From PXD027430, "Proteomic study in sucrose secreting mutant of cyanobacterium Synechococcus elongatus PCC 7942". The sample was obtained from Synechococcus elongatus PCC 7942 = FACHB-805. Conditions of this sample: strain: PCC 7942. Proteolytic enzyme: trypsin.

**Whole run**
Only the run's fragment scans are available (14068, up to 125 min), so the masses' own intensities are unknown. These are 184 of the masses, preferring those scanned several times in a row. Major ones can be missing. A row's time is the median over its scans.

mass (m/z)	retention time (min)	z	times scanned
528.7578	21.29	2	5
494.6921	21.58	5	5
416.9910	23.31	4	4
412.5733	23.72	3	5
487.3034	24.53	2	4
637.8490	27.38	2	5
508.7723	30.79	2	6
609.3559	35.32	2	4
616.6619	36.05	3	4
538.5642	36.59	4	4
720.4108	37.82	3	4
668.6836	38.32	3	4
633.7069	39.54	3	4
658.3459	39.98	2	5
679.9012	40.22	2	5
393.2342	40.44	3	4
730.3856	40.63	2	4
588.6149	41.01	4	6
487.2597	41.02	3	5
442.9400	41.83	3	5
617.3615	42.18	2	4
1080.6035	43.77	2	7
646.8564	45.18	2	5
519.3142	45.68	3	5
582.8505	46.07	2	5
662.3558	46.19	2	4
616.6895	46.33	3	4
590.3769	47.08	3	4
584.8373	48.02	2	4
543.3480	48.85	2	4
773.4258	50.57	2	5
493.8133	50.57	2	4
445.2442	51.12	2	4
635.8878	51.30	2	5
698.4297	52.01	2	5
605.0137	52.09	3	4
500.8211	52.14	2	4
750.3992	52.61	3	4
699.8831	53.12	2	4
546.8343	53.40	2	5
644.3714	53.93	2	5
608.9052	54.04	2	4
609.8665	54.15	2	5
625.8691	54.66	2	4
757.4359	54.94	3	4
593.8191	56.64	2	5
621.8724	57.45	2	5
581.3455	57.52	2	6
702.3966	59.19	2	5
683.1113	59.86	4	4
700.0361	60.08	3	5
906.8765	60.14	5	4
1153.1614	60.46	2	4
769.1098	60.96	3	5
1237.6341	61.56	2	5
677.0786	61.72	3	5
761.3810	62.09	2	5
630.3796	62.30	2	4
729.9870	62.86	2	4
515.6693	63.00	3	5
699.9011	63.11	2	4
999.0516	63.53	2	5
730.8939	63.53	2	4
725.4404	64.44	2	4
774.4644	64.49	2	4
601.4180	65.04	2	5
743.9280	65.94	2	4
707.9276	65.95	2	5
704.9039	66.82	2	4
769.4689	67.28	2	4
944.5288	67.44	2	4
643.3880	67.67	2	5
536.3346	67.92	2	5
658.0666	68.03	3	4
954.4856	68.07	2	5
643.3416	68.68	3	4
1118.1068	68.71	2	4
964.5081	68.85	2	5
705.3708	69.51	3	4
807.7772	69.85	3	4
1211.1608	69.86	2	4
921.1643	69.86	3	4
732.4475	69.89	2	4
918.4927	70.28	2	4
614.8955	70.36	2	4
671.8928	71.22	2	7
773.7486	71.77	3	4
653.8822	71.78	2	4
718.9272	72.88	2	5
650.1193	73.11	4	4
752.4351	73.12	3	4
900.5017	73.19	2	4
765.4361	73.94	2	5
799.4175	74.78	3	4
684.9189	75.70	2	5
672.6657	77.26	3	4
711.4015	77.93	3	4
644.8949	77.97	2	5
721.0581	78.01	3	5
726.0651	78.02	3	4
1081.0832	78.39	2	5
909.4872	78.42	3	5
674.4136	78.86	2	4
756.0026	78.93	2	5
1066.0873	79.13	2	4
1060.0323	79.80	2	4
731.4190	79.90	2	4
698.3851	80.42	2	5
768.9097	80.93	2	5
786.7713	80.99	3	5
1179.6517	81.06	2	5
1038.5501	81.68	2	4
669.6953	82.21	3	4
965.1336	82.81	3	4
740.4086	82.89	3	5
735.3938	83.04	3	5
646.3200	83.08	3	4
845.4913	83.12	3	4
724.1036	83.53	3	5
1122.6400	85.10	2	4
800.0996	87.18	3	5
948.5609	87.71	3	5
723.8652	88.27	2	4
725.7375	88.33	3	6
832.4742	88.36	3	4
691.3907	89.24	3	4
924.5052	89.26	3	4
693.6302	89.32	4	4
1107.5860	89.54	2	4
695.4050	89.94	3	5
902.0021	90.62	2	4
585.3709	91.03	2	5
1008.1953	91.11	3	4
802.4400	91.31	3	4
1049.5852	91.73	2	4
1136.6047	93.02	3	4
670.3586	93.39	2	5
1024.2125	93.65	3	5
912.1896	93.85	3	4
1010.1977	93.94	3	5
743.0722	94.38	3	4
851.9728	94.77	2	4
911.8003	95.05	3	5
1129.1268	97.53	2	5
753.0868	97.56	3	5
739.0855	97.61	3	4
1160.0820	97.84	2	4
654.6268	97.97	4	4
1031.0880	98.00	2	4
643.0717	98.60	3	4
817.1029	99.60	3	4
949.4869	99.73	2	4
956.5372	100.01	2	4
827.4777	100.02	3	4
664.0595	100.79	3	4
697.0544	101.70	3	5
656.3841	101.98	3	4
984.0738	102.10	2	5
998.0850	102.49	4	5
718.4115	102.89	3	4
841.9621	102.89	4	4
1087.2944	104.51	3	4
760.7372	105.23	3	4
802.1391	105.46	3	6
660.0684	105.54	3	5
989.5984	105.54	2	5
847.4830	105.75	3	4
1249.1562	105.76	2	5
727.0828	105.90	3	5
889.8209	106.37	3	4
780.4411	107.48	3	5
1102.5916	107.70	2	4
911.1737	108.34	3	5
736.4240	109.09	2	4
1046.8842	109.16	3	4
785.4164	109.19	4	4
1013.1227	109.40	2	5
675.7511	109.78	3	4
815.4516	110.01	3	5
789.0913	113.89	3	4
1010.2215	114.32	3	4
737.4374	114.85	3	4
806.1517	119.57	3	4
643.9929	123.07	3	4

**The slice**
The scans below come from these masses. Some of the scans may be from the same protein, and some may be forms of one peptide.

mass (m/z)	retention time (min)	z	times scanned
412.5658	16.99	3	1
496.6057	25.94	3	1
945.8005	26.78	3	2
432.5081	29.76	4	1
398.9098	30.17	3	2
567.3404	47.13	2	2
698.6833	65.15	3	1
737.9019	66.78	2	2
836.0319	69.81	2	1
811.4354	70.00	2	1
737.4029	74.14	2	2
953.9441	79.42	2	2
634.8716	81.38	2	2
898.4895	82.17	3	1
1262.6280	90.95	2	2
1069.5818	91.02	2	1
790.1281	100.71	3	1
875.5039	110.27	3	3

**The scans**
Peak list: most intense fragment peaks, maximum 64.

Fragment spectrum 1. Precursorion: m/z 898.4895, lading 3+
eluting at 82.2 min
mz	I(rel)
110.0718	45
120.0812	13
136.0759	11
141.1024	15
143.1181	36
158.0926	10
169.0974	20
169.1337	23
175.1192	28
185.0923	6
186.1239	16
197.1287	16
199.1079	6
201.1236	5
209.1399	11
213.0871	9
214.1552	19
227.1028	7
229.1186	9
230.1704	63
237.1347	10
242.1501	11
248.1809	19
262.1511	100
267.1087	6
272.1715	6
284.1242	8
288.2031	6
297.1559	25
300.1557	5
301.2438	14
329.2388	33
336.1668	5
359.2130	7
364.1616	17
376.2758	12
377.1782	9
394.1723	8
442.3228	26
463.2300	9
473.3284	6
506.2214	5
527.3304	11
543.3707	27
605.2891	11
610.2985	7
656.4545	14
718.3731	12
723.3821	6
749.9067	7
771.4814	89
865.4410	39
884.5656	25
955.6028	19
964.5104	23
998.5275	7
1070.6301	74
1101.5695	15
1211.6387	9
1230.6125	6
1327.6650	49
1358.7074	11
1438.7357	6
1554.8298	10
Assignment: [+229.1629]-VLTLDLADPAQPEHVFIVEDSR, 90%
Fragment assignments:
175.1192 → y1
262.1511 → y2
377.1782 → y3
506.2214 → y4
605.2891 → y5
718.3731 → y6
865.4410 → y7
964.5104 → y8
1101.5695 → y9
1230.6125 → y10
1327.6650 → y11
329.2388 → b1
442.3228 → b2
543.3707 → b3
656.4545 → b4
771.4814 → b5
884.5656 → b6
955.6028 → b7
1070.6301 → b8
158.0926 → y1-NH3
301.2438 → a1
141.1024 → internal PA-CO
169.0974 → internal PA
185.0923 → internal DP-CO
199.1079 → internal PE-CO
201.1236 → internal LD-CO
209.1399 → internal HV-CO
213.0871 → internal DP
227.1028 → internal PE
229.1186 → internal LD
237.1347 → internal HV
267.1087 → internal EH
284.1242 → internal ADP
297.1559 → internal PAQ
300.1557 → internal DLA
364.1616 → internal PEH
463.2300 → internal PEHV
610.2985 → internal PEHVF
723.3821 → internal PEHVFI
110.0718 → imm. H
120.0812 → imm. F
230.1704 → tag ion

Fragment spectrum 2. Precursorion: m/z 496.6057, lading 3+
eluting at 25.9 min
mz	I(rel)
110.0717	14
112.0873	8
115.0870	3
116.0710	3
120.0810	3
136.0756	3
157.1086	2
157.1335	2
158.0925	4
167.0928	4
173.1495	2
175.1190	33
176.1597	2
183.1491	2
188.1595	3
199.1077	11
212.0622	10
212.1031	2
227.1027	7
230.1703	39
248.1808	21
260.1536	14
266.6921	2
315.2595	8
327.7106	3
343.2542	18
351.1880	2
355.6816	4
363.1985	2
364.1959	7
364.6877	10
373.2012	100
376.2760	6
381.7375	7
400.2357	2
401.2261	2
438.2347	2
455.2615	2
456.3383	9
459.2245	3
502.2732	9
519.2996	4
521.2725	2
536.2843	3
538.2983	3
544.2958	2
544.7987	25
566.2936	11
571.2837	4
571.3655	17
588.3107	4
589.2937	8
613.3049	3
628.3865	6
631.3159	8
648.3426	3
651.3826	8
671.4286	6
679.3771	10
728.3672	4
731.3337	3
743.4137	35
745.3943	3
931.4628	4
Assignment: [+229.1629]-LIDGDPETSRR, 99%
Fragment assignments:
175.1190 → y1
519.2996 → y4
260.1536 → y4++
648.3426 → y5
745.3943 → y6
373.2012 → y6++
459.2245 → y8++
343.2542 → b1
456.3383 → b2
571.3655 → b3
628.3865 → b4
743.4137 → b5
157.1086 → y1-H2O
158.0925 → y1-NH3
401.2261 → y3-NH3
502.2732 → y4-NH3
631.3159 → y5-NH3
728.3672 → y6-NH3
364.1959 → y6-H2O++
364.6877 → y6-NH3++
315.2595 → a1
199.1077 → internal PE-CO
227.1027 → internal PE
571.2837 → internal PETSR
112.0873 → imm. R-NH3
230.1703 → tag ion

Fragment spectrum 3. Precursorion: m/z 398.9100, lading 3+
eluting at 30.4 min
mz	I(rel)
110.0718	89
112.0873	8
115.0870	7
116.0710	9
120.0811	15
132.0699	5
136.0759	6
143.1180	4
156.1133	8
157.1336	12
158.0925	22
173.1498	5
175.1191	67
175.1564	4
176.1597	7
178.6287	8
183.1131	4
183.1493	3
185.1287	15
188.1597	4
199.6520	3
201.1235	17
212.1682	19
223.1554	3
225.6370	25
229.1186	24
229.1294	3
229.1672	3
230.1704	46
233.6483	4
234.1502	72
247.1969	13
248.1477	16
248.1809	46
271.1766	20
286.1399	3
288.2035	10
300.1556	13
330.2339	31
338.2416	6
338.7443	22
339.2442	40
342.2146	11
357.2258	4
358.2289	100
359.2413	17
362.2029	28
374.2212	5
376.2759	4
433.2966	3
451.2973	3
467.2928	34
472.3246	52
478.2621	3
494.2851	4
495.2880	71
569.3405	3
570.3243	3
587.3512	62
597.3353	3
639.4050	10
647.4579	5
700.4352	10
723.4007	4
Assignment: [+229.1629]-QHIDIALR, 99%
Fragment assignments:
175.1191 → y1
288.2035 → y2
359.2413 → y3
472.3246 → y4
587.3512 → y5
700.4352 → y6
234.1502 → y6+++
358.2289 → b1
495.2880 → b2
248.1477 → b2++
723.4007 → b4
362.2029 → b4++
158.0925 → y1-NH3
271.1766 → y2-NH3
342.2146 → y3-NH3
569.3405 → y5-H2O
570.3243 → y5-NH3
478.2621 → b2-NH3
330.2339 → a1
467.2928 → a2
157.1336 → internal IA-CO
185.1287 → internal IA
201.1235 → internal ID-CO
229.1186 → internal ID
300.1556 → internal DIA
110.0718 → imm. H
112.0873 → imm. R-NH3
230.1704 → tag ion

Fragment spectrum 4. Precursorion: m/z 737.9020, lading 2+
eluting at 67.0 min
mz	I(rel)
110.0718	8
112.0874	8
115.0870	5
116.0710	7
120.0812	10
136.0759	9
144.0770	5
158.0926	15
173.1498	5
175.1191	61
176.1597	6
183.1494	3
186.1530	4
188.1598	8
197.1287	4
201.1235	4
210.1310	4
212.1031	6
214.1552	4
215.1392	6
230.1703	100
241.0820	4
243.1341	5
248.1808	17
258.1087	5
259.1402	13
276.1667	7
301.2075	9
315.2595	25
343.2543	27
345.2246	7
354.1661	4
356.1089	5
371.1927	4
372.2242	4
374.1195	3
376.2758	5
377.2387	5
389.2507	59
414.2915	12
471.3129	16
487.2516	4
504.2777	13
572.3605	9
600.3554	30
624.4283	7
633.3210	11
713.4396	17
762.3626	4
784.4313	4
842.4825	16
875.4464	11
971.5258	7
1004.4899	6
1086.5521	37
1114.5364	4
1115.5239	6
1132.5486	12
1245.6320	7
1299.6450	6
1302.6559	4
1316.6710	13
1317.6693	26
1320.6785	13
Assignment: [+229.1629]-IQELEEDLTR, 99%
Fragment assignments:
175.1191 → y1
276.1667 → y2
389.2507 → y3
504.2777 → y4
633.3210 → y5
762.3626 → y6
875.4464 → y7
1004.4899 → y8
1132.5486 → y9
343.2543 → b1
471.3129 → b2
600.3554 → b3
713.4396 → b4
842.4825 → b5
971.5258 → b6
1086.5521 → b7
158.0926 → y1-NH3
259.1402 → y2-NH3
372.2242 → y3-NH3
487.2516 → y4-NH3
1114.5364 → y9-H2O
1115.5239 → y9-NH3
315.2595 → a1
572.3605 → a3
197.1287 → internal LT-H2O
215.1392 → internal LT
243.1341 → internal EL
258.1087 → internal QE
356.1089 → internal EED-H2O
371.1927 → internal QEL
374.1195 → internal EED
112.0874 → imm. R-NH3
230.1703 → tag ion

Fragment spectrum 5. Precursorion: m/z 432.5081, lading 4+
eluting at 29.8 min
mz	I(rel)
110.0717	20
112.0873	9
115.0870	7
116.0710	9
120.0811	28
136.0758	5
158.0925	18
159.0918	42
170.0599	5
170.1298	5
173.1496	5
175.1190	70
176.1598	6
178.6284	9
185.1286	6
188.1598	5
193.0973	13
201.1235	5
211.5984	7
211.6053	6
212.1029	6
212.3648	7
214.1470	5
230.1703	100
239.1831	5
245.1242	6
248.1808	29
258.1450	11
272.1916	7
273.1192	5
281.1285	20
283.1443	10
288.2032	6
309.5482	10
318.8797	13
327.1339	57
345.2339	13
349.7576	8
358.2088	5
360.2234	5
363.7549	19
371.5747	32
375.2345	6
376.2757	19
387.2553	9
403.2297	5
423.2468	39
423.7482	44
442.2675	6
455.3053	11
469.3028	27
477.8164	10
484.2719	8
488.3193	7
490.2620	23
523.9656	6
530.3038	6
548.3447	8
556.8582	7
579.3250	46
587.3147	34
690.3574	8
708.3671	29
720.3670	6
Assignment: [+229.1629]-RK[+229.1629]PNWPSLDR, 99%
Fragment assignments:
175.1190 → y1
403.2297 → y3
490.2620 → y4
587.3147 → y5
477.8164 → b4++
318.8797 → b4+++
442.2675 → b7+++
158.0925 → y1-NH3
273.1192 → y2-NH3
363.7549 → b2-NH3++
469.3028 → b4-NH3++
112.0873 → imm. R-NH3
159.0918 → imm. W
230.1703 → tag ion

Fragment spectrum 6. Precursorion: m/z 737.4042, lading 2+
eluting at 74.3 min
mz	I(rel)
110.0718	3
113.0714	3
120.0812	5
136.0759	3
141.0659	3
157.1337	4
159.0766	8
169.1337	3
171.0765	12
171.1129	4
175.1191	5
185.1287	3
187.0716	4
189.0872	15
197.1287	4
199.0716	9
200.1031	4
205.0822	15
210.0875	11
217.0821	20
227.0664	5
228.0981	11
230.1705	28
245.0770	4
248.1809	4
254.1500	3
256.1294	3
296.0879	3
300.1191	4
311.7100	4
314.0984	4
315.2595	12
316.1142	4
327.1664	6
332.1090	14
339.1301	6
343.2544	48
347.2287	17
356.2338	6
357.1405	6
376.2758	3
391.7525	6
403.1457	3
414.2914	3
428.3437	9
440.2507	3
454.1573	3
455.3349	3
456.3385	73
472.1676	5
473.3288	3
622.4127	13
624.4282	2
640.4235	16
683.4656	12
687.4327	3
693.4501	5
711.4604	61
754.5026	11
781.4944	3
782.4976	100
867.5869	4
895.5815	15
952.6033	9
Assignment: [+229.1629]-LLPSAAIGTSEDA, 99%
Fragment assignments:
205.0822 → y2
343.2544 → b1
456.3385 → b2
640.4235 → b4
711.4604 → b5
782.4976 → b6
895.5815 → b7
952.6033 → b8
187.0716 → y2-H2O
316.1142 → y3-H2O
403.1457 → y4-H2O
622.4127 → b4-H2O
693.4501 → b5-H2O
315.2595 → a1
428.3437 → a2
683.4656 → a5
754.5026 → a6
867.5869 → a7
141.0659 → internal SA-H2O
157.1337 → internal AI-CO
159.0766 → internal SA
171.0765 → internal TS-H2O
171.1129 → internal IG
185.1287 → internal AI
189.0872 → internal TS
199.0716 → internal SE-H2O
217.0821 → internal SE
227.0664 → internal ED-H2O
245.0770 → internal ED
256.1294 → internal PSA
314.0984 → internal SED-H2O
327.1664 → internal PSAA
332.1090 → internal SED
440.2507 → internal PSAAI
230.1705 → tag ion

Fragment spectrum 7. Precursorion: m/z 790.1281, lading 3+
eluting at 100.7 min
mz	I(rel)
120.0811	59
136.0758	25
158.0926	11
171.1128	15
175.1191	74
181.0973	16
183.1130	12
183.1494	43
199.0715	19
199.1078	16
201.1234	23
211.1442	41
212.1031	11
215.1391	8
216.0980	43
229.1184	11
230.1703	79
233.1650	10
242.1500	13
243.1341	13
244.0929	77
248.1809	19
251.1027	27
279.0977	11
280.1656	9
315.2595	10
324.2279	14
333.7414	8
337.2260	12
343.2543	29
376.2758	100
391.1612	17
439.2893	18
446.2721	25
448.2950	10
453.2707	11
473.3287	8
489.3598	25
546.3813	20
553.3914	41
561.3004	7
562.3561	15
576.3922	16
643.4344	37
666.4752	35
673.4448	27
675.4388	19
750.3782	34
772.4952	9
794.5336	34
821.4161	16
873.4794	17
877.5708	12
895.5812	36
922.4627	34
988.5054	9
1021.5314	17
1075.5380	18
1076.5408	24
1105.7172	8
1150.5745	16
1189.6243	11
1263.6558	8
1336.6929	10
Assignment: [+229.1629]-LPLLQTPLLEVTAPTVYDR, 99%
Fragment assignments:
175.1191 → y1
750.3782 → y6
821.4161 → y7
922.4627 → y8
1021.5314 → y9
1150.5745 → y10
1263.6558 → y11
343.2543 → b1
553.3914 → b3
666.4752 → b4
794.5336 → b5
895.5812 → b6
1105.7172 → b8
158.0926 → y1-NH3
877.5708 → b6-H2O
315.2595 → a1
324.2279 → internal PLL
453.2707 → internal PLLE
136.0758 → imm. Y
230.1703 → tag ion

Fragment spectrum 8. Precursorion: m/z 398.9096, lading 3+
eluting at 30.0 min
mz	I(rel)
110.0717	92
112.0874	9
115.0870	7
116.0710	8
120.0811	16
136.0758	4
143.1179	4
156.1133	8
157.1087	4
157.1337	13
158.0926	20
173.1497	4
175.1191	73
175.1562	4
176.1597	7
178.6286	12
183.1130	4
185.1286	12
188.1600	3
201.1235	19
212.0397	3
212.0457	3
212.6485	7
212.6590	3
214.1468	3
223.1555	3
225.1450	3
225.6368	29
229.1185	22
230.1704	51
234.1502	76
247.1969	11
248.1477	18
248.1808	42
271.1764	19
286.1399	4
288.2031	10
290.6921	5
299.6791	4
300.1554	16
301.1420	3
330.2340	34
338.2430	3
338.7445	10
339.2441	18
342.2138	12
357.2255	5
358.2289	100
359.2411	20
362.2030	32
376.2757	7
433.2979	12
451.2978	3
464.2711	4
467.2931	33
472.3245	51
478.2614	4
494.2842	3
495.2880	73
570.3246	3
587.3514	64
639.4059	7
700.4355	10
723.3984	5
The same precursor as scan 3 and at about the same time. Recurring here: scan 3's b4++, y1, y2, y3, y4, y5, y6 and y6+++.
Assignment: [+229.1629]-QHIDIALR, 99%
Fragment assignments:
175.1191 → y1
288.2031 → y2
359.2411 → y3
472.3245 → y4
587.3514 → y5
700.4355 → y6
234.1502 → y6+++
358.2289 → b1
495.2880 → b2
248.1477 → b2++
723.3984 → b4
362.2030 → b4++
157.1087 → y1-H2O
158.0926 → y1-NH3
271.1764 → y2-NH3
342.2138 → y3-NH3
570.3246 → y5-NH3
478.2614 → b2-NH3
330.2340 → a1
467.2931 → a2
157.1337 → internal IA-CO
185.1286 → internal IA
201.1235 → internal ID-CO
229.1185 → internal ID
300.1554 → internal DIA
110.0717 → imm. H
112.0874 → imm. R-NH3
230.1704 → tag ion

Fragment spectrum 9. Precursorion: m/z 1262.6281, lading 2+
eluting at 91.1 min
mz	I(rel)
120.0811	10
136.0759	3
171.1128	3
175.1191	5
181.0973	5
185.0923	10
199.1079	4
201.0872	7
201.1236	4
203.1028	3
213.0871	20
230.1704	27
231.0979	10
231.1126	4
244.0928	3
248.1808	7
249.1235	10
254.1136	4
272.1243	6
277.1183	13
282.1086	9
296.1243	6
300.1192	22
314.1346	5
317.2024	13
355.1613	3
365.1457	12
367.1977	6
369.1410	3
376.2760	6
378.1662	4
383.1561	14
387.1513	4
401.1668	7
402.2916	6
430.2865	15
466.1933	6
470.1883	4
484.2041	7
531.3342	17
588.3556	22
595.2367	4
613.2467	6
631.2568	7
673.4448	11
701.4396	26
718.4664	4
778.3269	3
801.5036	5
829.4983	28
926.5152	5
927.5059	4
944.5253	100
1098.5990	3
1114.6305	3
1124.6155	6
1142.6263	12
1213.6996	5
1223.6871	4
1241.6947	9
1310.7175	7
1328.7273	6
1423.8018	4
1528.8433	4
Assignment: [+229.1629]-SLTGLQDPTVSLSPDSTTEFEA, 99%
Fragment assignments:
317.2024 → b1
430.2865 → b2
531.3342 → b3
588.3556 → b4
701.4396 → b5
829.4983 → b6
944.5253 → b7
1142.6263 → b9
1241.6947 → b10
1328.7273 → b11
1528.8433 → b13
201.0872 → y2-H2O
926.5152 → b7-H2O
927.5059 → b7-NH3
1124.6155 → b9-H2O
1223.6871 → b10-H2O
1310.7175 → b11-H2O
1423.8018 → b12-H2O
402.2916 → a2
673.4448 → a5
801.5036 → a6
1114.6305 → a9
1213.6996 → a10
171.1128 → internal GL
181.0973 → internal PT-H2O
185.0923 → internal SP
199.1079 → internal PT
201.1236 → internal TV
203.1028 → internal TT
213.0871 → internal DP
231.0979 → internal TE
244.0928 → internal QD
249.1235 → internal EF-CO
277.1183 → internal EF
282.1086 → internal SPD-H2O
296.1243 → internal DPT-H2O
300.1192 → internal SPD
314.1346 → internal DPT
378.1662 → internal TEF
387.1513 → internal SPDS
401.1668 → internal PDST
631.2568 → internal PDSTTE
120.0811 → imm. F
230.1704 → tag ion

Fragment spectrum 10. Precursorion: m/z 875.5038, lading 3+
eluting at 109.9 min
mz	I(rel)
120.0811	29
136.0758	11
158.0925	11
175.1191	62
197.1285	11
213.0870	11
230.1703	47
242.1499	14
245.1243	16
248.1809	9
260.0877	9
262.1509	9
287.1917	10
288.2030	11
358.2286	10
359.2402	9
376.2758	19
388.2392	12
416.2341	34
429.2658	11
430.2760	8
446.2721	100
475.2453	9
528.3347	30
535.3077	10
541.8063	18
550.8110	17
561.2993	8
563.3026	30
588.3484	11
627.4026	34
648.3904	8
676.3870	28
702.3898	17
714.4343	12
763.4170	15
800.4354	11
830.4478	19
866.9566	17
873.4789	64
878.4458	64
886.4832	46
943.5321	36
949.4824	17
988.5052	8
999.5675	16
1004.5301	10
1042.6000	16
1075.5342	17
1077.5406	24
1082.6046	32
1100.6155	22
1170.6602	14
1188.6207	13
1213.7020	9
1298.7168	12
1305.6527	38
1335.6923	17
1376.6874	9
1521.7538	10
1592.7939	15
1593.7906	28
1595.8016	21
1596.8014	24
Assignment: [+229.1629]-QAVVSGDLTIIQQVLQNSAAALR, 99%
Fragment assignments:
175.1191 → y1
288.2030 → y2
359.2402 → y3
430.2760 → y4
588.3484 → y6
702.3898 → y7
830.4478 → y8
943.5321 → y9
1042.6000 → y10
1170.6602 → y11
1298.7168 → y12
358.2286 → b1
429.2658 → b2
528.3347 → b3
627.4026 → b4
714.4343 → b5
886.4832 → b7
999.5675 → b8
1100.6155 → b9
1213.7020 → b10
158.0925 → y1-NH3
1082.6046 → b9-H2O
260.0877 → internal SGD
230.1703 → tag ion
Probable second peptide in the scan: [+229.1629]-GEFLSDAQLDALSR, 2+, precursor 875.96. Ions: y2 262.1509, b2 416.2341, y4 446.2721, y5 561.2993, b3 563.3026, b4 676.3870, b5 763.4170, y8 873.4789, b6 878.4458, b7 949.4824, y9 988.5052, y10 1075.5342, b8 1077.5406, y11 1188.6207, b10 1305.6527, y12 1335.6923, b11 1376.6874

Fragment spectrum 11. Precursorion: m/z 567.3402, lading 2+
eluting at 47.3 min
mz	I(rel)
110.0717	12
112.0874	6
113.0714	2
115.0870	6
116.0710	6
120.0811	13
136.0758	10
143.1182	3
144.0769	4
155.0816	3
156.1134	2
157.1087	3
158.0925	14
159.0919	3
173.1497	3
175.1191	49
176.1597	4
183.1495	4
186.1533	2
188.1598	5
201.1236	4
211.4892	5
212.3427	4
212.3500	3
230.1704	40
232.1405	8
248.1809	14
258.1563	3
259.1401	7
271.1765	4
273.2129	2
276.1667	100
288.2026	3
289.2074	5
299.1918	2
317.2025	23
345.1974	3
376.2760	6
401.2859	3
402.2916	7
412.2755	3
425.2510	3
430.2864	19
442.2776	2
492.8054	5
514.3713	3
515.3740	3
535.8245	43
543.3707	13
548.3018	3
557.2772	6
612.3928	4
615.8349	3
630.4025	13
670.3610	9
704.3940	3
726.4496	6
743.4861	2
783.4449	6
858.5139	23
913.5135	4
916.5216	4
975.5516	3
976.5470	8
Assignment: [+229.1629]-SIISLDTR, 99%
Fragment assignments:
175.1191 → y1
276.1667 → y2
704.3940 → y6
317.2025 → b1
430.2864 → b2
543.3707 → b3
630.4025 → b4
743.4861 → b5
858.5139 → b6
157.1087 → y1-H2O
158.0925 → y1-NH3
258.1563 → y2-H2O
259.1401 → y2-NH3
412.2755 → b2-H2O
612.3928 → b4-H2O
289.2074 → a1
402.2916 → a2
515.3740 → a3
201.1236 → internal IS
112.0874 → imm. R-NH3
230.1704 → tag ion

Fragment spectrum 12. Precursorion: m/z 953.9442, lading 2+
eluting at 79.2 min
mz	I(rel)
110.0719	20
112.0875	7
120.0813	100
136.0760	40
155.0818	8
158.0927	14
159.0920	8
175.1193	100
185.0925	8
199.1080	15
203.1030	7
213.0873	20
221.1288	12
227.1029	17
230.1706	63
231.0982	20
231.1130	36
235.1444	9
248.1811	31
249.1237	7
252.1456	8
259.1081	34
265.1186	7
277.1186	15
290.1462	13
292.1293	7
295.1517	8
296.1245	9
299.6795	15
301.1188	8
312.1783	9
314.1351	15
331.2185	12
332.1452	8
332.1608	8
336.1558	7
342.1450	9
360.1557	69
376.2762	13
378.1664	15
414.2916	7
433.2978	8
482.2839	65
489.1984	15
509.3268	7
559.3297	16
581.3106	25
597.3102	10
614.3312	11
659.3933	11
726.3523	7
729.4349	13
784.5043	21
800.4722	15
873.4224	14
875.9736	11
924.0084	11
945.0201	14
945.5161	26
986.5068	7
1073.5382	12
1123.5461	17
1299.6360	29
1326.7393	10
Assignment: [+42.0106]-SFTETPESLFEDGIHR, 99%
Fragment assignments:
175.1193 → y1
312.1783 → y2
482.2839 → y4
597.3102 → y5
726.3523 → y6
873.4224 → y7
986.5068 → y8
1073.5382 → y9
1299.6360 → y11
277.1186 → b2
378.1664 → b3
158.0927 → y1-NH3
295.1517 → y2-NH3
259.1081 → b2-H2O
360.1557 → b3-H2O
489.1984 → b4-H2O
249.1237 → a2
199.1080 → internal TP
203.1030 → internal TE-CO
213.0873 → internal TE-H2O
227.1029 → internal PE
231.0982 → internal TE
296.1245 → internal PES-H2O
314.1351 → internal PES
332.1452 → internal TET
110.0719 → imm. H
112.0875 → imm. R-NH3
120.0813 → imm. F

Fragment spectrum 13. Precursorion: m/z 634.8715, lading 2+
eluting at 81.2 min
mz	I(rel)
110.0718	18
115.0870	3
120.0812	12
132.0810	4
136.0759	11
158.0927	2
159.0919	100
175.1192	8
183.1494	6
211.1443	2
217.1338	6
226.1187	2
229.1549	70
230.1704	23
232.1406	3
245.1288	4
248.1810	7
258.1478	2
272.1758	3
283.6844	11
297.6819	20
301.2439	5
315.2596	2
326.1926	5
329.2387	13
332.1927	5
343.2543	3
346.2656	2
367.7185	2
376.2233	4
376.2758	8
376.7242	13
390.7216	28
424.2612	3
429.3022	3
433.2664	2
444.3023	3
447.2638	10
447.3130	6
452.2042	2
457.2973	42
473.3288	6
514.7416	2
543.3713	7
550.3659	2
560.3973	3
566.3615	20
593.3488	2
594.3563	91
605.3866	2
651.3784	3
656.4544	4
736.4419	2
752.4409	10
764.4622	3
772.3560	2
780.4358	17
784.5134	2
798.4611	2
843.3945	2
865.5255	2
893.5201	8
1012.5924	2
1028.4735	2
Assignment: [+229.1629]-VQHWLFPI, 99%
Fragment assignments:
229.1549 → y2
376.2233 → y3
329.2387 → b1
457.2973 → b2
594.3563 → b3
780.4358 → b4
390.7216 → b4++
893.5201 → b5
447.2638 → b5++
211.1443 → y2-H2O
301.2439 → a1
429.3022 → a2
566.3615 → a3
752.4409 → a4
865.5255 → a5
217.1338 → internal FP-CO
245.1288 → internal FP
452.2042 → internal QHW
110.0718 → imm. H
120.0812 → imm. F
159.0919 → imm. W
230.1704 → tag ion

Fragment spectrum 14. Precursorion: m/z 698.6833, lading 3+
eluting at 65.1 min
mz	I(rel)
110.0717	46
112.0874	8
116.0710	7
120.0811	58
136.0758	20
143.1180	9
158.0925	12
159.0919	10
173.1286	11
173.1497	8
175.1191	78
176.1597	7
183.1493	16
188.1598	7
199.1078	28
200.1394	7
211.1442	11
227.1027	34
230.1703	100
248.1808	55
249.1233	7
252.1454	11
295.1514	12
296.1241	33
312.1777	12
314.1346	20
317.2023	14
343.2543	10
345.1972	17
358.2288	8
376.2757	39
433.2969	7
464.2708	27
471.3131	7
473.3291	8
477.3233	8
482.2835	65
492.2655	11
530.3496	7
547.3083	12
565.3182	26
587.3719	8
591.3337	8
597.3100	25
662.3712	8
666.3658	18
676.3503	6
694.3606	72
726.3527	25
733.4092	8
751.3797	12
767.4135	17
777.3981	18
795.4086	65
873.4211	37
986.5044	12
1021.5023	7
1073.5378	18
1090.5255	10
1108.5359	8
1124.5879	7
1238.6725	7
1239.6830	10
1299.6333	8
Against scan 12, this peptide measures about 187.15 Da heavier. Shared peaks include scan 12's y2, y4, y5, y6, y7, y8, y9 and y11. Moved by the same mass: that scan's b2 to 464.2708, b3 to 565.3182.
Assignment: [+229.1629]-SFTETPESLFEDGIHR, 99%
Fragment assignments:
175.1191 → y1
312.1777 → y2
482.2835 → y4
597.3100 → y5
726.3527 → y6
873.4211 → y7
986.5044 → y8
1073.5378 → y9
1299.6333 → y11
317.2023 → b1
464.2708 → b2
565.3182 → b3
694.3606 → b4
795.4086 → b5
1021.5023 → b7
1108.5359 → b8
158.0925 → y1-NH3
295.1514 → y2-NH3
547.3083 → b3-H2O
676.3503 → b4-H2O
777.3981 → b5-H2O
1090.5255 → b8-H2O
666.3658 → a4
767.4135 → a5
199.1078 → internal TP
227.1027 → internal PE
249.1233 → internal FT
296.1241 → internal PES-H2O
314.1346 → internal PES
110.0717 → imm. H
112.0874 → imm. R-NH3
120.0811 → imm. F
230.1703 → tag ion

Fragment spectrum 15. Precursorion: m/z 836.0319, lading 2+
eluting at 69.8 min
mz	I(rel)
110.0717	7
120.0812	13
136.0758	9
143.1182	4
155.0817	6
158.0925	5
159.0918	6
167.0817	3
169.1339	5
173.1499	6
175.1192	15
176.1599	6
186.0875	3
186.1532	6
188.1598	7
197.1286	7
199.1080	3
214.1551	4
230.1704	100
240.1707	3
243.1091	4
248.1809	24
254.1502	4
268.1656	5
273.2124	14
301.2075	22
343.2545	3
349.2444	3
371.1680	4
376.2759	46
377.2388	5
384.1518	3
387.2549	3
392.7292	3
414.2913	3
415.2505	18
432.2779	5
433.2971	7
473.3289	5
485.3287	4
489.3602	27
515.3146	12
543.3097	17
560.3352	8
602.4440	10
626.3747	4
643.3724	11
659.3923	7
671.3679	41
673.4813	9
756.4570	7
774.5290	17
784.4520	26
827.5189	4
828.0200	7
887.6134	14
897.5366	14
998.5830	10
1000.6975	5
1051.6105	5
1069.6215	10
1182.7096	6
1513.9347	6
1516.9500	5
Assignment: [+229.1629]-ANQQIITAILK[+229.1629], 99%
Fragment assignments:
376.2759 → y1
489.3602 → y2
602.4440 → y3
673.4813 → y4
774.5290 → y5
887.6134 → y6
1000.6975 → y7
301.2075 → b1
415.2505 → b2
543.3097 → b3
671.3679 → b4
784.4520 → b5
897.5366 → b6
998.5830 → b7
1069.6215 → b8
1182.7096 → b9
1051.6105 → b8-H2O
273.2124 → a1
387.2549 → a2
515.3146 → a3
643.3724 → a4
756.4570 → a5
827.5189 → parent-NH3++
243.1091 → internal NQ
371.1680 → internal NQQ
230.1704 → tag ion
828.0200 → parent-NH3++ isotope

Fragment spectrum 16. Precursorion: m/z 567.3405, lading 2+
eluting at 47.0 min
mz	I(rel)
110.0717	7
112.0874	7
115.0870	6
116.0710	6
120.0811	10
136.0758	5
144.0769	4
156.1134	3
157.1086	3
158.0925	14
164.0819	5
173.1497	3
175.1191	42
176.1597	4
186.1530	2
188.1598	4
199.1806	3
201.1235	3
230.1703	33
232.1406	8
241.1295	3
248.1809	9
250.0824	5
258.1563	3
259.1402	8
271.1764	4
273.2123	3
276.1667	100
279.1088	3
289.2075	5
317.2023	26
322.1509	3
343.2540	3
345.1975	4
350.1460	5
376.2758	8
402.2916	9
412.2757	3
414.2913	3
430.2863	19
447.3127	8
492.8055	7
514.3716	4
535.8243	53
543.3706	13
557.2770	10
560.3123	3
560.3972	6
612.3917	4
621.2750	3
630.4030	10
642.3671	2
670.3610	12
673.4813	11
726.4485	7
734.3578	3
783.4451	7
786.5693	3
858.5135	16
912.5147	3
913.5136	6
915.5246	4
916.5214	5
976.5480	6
The same precursor as scan 11 and at about the same time. Shared peaks include that scan's b1, b2, b3, b4, b6, y1 and y2.
Assignment: [+229.1629]-SIISLDTR, 99%
Fragment assignments:
175.1191 → y1
276.1667 → y2
317.2023 → b1
430.2863 → b2
543.3706 → b3
630.4030 → b4
858.5135 → b6
157.1086 → y1-H2O
158.0925 → y1-NH3
258.1563 → y2-H2O
259.1402 → y2-NH3
412.2757 → b2-H2O
612.3917 → b4-H2O
289.2075 → a1
402.2916 → a2
201.1235 → internal IS
112.0874 → imm. R-NH3
230.1703 → tag ion

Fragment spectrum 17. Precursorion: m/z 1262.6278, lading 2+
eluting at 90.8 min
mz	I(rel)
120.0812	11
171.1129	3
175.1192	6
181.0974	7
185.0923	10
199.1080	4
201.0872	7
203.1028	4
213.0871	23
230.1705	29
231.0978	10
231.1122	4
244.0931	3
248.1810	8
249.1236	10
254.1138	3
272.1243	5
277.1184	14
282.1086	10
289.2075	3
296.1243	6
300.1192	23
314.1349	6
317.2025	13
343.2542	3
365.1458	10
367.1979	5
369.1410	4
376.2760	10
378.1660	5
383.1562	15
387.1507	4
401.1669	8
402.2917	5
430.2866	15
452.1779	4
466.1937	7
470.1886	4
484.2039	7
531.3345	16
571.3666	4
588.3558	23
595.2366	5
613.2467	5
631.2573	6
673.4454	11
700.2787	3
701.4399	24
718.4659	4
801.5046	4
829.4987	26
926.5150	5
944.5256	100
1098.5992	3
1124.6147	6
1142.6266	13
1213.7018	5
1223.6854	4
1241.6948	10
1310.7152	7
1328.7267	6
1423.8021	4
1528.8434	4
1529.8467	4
Same precursor as scan 9 and at about the same time. Recurring here: that scan's b4, b5, b6, b7, b9, b10, b11 and b13.
Assignment: [+229.1629]-SLTGLQDPTVSLSPDSTTEFEA, 99%
Fragment assignments:
317.2025 → b1
430.2866 → b2
531.3345 → b3
588.3558 → b4
701.4399 → b5
829.4987 → b6
944.5256 → b7
1142.6266 → b9
1241.6948 → b10
1328.7267 → b11
1528.8434 → b13
201.0872 → y2-H2O
926.5150 → b7-H2O
1124.6147 → b9-H2O
1223.6854 → b10-H2O
1310.7152 → b11-H2O
1423.8021 → b12-H2O
289.2075 → a1
402.2917 → a2
673.4454 → a5
801.5046 → a6
1213.7018 → a10
171.1129 → internal GL
181.0974 → internal PT-H2O
185.0923 → internal SP
199.1080 → internal PT
203.1028 → internal TT
213.0871 → internal DP
231.0978 → internal TE
244.0931 → internal QD
249.1236 → internal EF-CO
277.1184 → internal EF
282.1086 → internal SPD-H2O
296.1243 → internal DPT-H2O
300.1192 → internal SPD
314.1349 → internal DPT
378.1660 → internal TEF
387.1507 → internal SPDS
401.1669 → internal PDST
631.2573 → internal PDSTTE
120.0812 → imm. F
230.1705 → tag ion
1529.8467 → b13 isotope

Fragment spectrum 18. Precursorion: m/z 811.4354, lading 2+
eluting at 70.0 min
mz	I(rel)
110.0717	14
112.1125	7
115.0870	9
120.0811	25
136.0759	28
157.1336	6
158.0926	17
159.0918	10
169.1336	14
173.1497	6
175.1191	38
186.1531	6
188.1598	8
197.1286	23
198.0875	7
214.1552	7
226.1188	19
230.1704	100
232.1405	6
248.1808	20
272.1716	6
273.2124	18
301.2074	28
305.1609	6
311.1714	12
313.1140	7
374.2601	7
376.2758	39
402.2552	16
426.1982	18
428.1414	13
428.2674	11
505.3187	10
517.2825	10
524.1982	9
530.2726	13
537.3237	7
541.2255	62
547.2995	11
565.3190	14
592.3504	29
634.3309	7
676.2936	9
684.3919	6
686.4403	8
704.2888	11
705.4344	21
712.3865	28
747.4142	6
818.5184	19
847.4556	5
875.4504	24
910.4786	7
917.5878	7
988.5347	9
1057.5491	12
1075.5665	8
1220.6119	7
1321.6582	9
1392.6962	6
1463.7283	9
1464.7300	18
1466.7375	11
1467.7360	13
Assignment: [+229.1629]-ATYFYLSPQFR, 99%
Fragment assignments:
175.1191 → y1
547.2995 → y4
634.3309 → y5
747.4142 → y6
910.4786 → y7
1057.5491 → y8
1220.6119 → y9
1321.6582 → y10
301.2074 → b1
402.2552 → b2
565.3190 → b3
712.3865 → b4
875.4504 → b5
988.5347 → b6
1075.5665 → b7
158.0926 → y1-NH3
305.1609 → y2-NH3
530.2726 → y4-NH3
273.2124 → a1
374.2601 → a2
537.3237 → a3
684.3919 → a4
847.4556 → a5
120.0811 → imm. F
136.0759 → imm. Y
230.1704 → tag ion

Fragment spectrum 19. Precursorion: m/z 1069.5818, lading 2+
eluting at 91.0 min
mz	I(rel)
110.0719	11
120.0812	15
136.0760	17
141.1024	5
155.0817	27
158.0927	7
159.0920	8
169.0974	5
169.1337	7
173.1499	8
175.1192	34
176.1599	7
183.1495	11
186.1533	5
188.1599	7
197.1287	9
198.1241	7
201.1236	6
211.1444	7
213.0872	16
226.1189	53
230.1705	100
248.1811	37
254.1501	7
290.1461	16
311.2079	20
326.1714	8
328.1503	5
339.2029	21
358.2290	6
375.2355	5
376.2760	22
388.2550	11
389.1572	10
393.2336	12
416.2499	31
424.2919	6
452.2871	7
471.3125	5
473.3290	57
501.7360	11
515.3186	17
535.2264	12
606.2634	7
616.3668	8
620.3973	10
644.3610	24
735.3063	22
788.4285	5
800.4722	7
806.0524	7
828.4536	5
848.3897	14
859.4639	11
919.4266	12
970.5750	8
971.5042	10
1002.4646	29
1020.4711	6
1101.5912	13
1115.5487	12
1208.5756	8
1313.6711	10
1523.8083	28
Assignment: [+229.1629]-WVEPTELSEFAFPK[+229.1629], 99%
Fragment assignments:
376.2760 → y1
473.3290 → y2
620.3973 → y3
416.2499 → b1
515.3186 → b2
644.3610 → b3
971.5042 → b6
388.2550 → a1
616.3668 → a3
326.1714 → internal VEP
328.1503 → internal EPT
120.0812 → imm. F
159.0920 → imm. W
230.1705 → tag ion

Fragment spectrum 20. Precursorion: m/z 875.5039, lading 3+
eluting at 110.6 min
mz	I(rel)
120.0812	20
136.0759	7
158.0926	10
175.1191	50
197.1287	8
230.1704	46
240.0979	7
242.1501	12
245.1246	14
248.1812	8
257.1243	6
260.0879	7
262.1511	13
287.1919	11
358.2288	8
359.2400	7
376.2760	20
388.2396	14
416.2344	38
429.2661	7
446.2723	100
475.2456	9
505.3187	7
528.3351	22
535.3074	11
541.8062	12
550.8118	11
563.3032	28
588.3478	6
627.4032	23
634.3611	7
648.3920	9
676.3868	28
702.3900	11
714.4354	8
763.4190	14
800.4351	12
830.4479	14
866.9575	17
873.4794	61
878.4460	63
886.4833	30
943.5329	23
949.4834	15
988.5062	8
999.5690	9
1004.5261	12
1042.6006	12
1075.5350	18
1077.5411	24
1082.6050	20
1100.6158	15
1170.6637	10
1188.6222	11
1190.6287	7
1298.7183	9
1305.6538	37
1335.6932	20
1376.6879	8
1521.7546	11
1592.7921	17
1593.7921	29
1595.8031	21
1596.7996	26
Same precursor as scan 10. Recurring here: scan 10's y3, y6, y7, y8, y9, y10, y11 and y12.
Assignment: [+229.1629]-QAVVSGDLTIIQQVLQNSAAALR, 99%
Fragment assignments:
175.1191 → y1
359.2400 → y3
588.3478 → y6
702.3900 → y7
830.4479 → y8
943.5329 → y9
1042.6006 → y10
1170.6637 → y11
1298.7183 → y12
358.2288 → b1
429.2661 → b2
528.3351 → b3
627.4032 → b4
714.4354 → b5
886.4833 → b7
999.5690 → b8
1100.6158 → b9
158.0926 → y1-NH3
1082.6050 → b9-H2O
260.0879 → internal SGD
230.1704 → tag ion
Probable second peptide in the scan: [+229.1629]-GEFLSDAQLDALSR, 2+, precursor 875.96. Ions: y2 262.1511, b2 416.2344, y4 446.2723, b3 563.3032, b4 676.3868, b5 763.4190, y8 873.4794, b6 878.4460, b7 949.4834, y9 988.5062, y10 1075.5350, b8 1077.5411, y11 1188.6222, b9 1190.6287, b10 1305.6538, y12 1335.6932, b11 1376.6879

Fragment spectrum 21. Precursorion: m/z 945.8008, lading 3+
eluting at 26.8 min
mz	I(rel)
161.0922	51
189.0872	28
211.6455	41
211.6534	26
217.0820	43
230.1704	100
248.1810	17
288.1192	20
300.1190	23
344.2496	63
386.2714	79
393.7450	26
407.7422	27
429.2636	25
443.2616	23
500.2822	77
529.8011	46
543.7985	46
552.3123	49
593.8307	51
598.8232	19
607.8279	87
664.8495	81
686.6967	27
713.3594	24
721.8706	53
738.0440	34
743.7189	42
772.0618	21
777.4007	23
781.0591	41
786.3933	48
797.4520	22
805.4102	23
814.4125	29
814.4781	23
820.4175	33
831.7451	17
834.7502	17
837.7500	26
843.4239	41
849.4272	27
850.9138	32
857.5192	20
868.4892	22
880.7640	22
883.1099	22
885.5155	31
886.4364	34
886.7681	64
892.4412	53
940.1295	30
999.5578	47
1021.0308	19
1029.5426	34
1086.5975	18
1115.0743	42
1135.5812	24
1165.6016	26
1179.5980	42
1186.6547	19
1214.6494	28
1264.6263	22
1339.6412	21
Assignment: [+229.1629]-RPSPFANSQNNEEK[+229.1629]GNETSEAA, 99%
Fragment assignments:
161.0922 → y2
1135.5812 → y9
1264.6263 → y10
386.2714 → b1
814.4781 → b5
407.7422 → b5++
885.5155 → b6
443.2616 → b6++
999.5578 → b7
500.2822 → b7++
1086.5975 → b8
543.7985 → b8++
1214.6494 → b9
607.8279 → b9++
664.8495 → b10++
721.8706 → b11++
786.3933 → b12++
850.9138 → b13++
1029.5426 → b14++
1115.0743 → b16++
1179.5980 → b17++
797.4520 → b5-NH3
868.4892 → b6-NH3
598.8232 → b9-H2O++
713.3594 → b11-NH3++
1021.0308 → b14-NH3++
857.5192 → a6
1186.6547 → a9
940.1295 → parent-NH3+++
189.0872 → internal TS
217.0820 → internal SE
288.1192 → internal SEA
230.1704 → tag ion

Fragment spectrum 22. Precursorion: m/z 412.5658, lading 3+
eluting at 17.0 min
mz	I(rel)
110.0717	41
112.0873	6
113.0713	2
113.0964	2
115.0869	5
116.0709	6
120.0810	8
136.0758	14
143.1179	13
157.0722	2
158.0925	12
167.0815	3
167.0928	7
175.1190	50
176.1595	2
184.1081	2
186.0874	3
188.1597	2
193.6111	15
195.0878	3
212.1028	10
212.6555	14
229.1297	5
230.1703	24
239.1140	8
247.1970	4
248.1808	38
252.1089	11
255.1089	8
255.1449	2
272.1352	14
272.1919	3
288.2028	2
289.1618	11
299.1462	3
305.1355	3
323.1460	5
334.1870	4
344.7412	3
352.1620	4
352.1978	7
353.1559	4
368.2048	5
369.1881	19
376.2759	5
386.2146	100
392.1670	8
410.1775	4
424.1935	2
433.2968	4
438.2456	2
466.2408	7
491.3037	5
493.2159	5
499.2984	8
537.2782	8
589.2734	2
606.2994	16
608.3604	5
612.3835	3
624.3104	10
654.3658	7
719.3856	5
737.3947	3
Assignment: [+229.1629]-LAM[+15.9949]RNMVR, 35% / [+229.1629]-LAMRNM[+15.9949]VR, 25% / something else, 40%
The site of the modification is ambiguous.
Fragment assignments, assuming the first:
175.1190 → y1
158.0925 → y1-NH3
112.0873 → imm. R-NH3
230.1703 → tag ion

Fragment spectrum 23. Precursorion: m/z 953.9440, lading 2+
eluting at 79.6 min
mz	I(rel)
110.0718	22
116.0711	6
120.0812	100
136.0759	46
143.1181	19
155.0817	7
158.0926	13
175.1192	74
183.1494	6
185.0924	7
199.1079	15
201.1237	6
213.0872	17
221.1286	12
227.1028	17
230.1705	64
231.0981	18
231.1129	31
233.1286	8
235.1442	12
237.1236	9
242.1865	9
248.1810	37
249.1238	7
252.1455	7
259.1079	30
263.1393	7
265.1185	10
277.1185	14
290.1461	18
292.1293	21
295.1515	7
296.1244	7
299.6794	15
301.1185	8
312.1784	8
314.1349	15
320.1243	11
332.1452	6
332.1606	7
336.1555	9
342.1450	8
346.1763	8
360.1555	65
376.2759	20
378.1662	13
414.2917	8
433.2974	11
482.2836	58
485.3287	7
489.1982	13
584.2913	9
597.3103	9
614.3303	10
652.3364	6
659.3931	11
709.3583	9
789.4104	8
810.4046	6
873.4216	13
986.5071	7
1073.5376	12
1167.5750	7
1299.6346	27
Same precursor as scan 12 and at about the same time. The peaks in common include scan 12's y1, y2, y4, y5, y7, y8, y9 and y11.
Assignment: [+42.0106]-SFTETPESLFEDGIHR, 99%
Fragment assignments:
175.1192 → y1
312.1784 → y2
482.2836 → y4
597.3103 → y5
873.4216 → y7
986.5071 → y8
1073.5376 → y9
1299.6346 → y11
277.1185 → b2
378.1662 → b3
158.0926 → y1-NH3
295.1515 → y2-NH3
259.1079 → b2-H2O
360.1555 → b3-H2O
489.1982 → b4-H2O
249.1238 → a2
199.1079 → internal TP
201.1237 → internal SL
213.0872 → internal TE-H2O
227.1028 → internal PE
231.0981 → internal TE
296.1244 → internal PES-H2O
314.1349 → internal PES
332.1452 → internal TET
110.0718 → imm. H
120.0812 → imm. F

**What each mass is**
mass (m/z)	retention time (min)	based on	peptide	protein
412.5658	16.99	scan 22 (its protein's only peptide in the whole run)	[+229.1629]-LAM[+15.9949]RNMVR (only a guess)	DUF3285 domain-containing protein (Q31R84), if the peptide is right (rests on one peptide)
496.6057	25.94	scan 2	[+229.1629]-LIDGDPETSRR	FHA domain containing protein (Q31QS2)
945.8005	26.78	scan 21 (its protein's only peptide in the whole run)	[+229.1629]-RPSPFANSQNNEEK[+229.1629]GNETSEAA	Uncharacterized protein (Q31RE0) (rests on one peptide)
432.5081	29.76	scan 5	[+229.1629]-RK[+229.1629]PNWPSLDR	TPR repeat (Q31PS9)
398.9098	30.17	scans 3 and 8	[+229.1629]-QHIDIALR	TPR repeat (Q31PS9)
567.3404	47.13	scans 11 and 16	[+229.1629]-SIISLDTR	FHA domain containing protein (Q31QS2)
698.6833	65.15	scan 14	[+229.1629]-SFTETPESLFEDGIHR	TPR repeat (Q31PS9)
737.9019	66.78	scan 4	[+229.1629]-IQELEEDLTR	Lipopolysaccharide assembly protein A domain-containing protein (Q31LR4)
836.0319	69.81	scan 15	[+229.1629]-ANQQIITAILK[+229.1629]	Adenine DNA glycosylase (Q31QG4)
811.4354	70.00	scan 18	[+229.1629]-ATYFYLSPQFR	FHA domain containing protein (Q31QS2)
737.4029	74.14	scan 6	[+229.1629]-LLPSAAIGTSEDA	Lipopolysaccharide assembly protein A domain-containing protein (Q31LR4)
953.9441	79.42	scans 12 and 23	[+42.0106]-SFTETPESLFEDGIHR	TPR repeat (Q31PS9)
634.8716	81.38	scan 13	[+229.1629]-VQHWLFPI	TPR repeat (Q31PS9)
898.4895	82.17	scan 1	[+229.1629]-VLTLDLADPAQPEHVFIVEDSR	FHA domain containing protein (Q31QS2)
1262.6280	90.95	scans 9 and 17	[+229.1629]-SLTGLQDPTVSLSPDSTTEFEA	FHA domain containing protein (Q31QS2)
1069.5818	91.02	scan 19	[+229.1629]-WVEPTELSEFAFPK[+229.1629]	Adenine DNA glycosylase (Q31QG4)
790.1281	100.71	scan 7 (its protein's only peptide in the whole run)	[+229.1629]-LPLLQTPLLEVTAPTVYDR	MscS Mechanosensitive ion channel (Q8VPU8) (rests on one peptide)
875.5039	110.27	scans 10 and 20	[+229.1629]-QAVVSGDLTIIQQVLQNSAAALR	FHA domain containing protein (Q31QS2)

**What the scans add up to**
- Scans 1, 2, 9, 10, 11, 16, 17, 18 and 20: 6 peptides of FHA domain containing protein (Synpcc7942_0565, Q31QS2). These scans cover residues 2-9, 42-64, 76-97, 147-157 and 188-220 of its 220 residues.
- Scans 3, 5, 8, 12, 13, 14 and 23: 4 peptides of TPR repeat (Synpcc7942_0910, Q31PS9). These scans cover residues 2-17, 96-103 and 125-142 of its 142 residues.
- Scans 4 and 6: 2 peptides of Lipopolysaccharide assembly protein A domain-containing protein (Synpcc7942_1975, Q31LR4). These scans cover residues 85-94 and 105-117 of its 117 residues.
- Scans 15 and 19: 2 peptides of Adenine DNA glycosylase (Synpcc7942_0673, Q31QG4). These scans cover residues 332-356 of its 360 residues.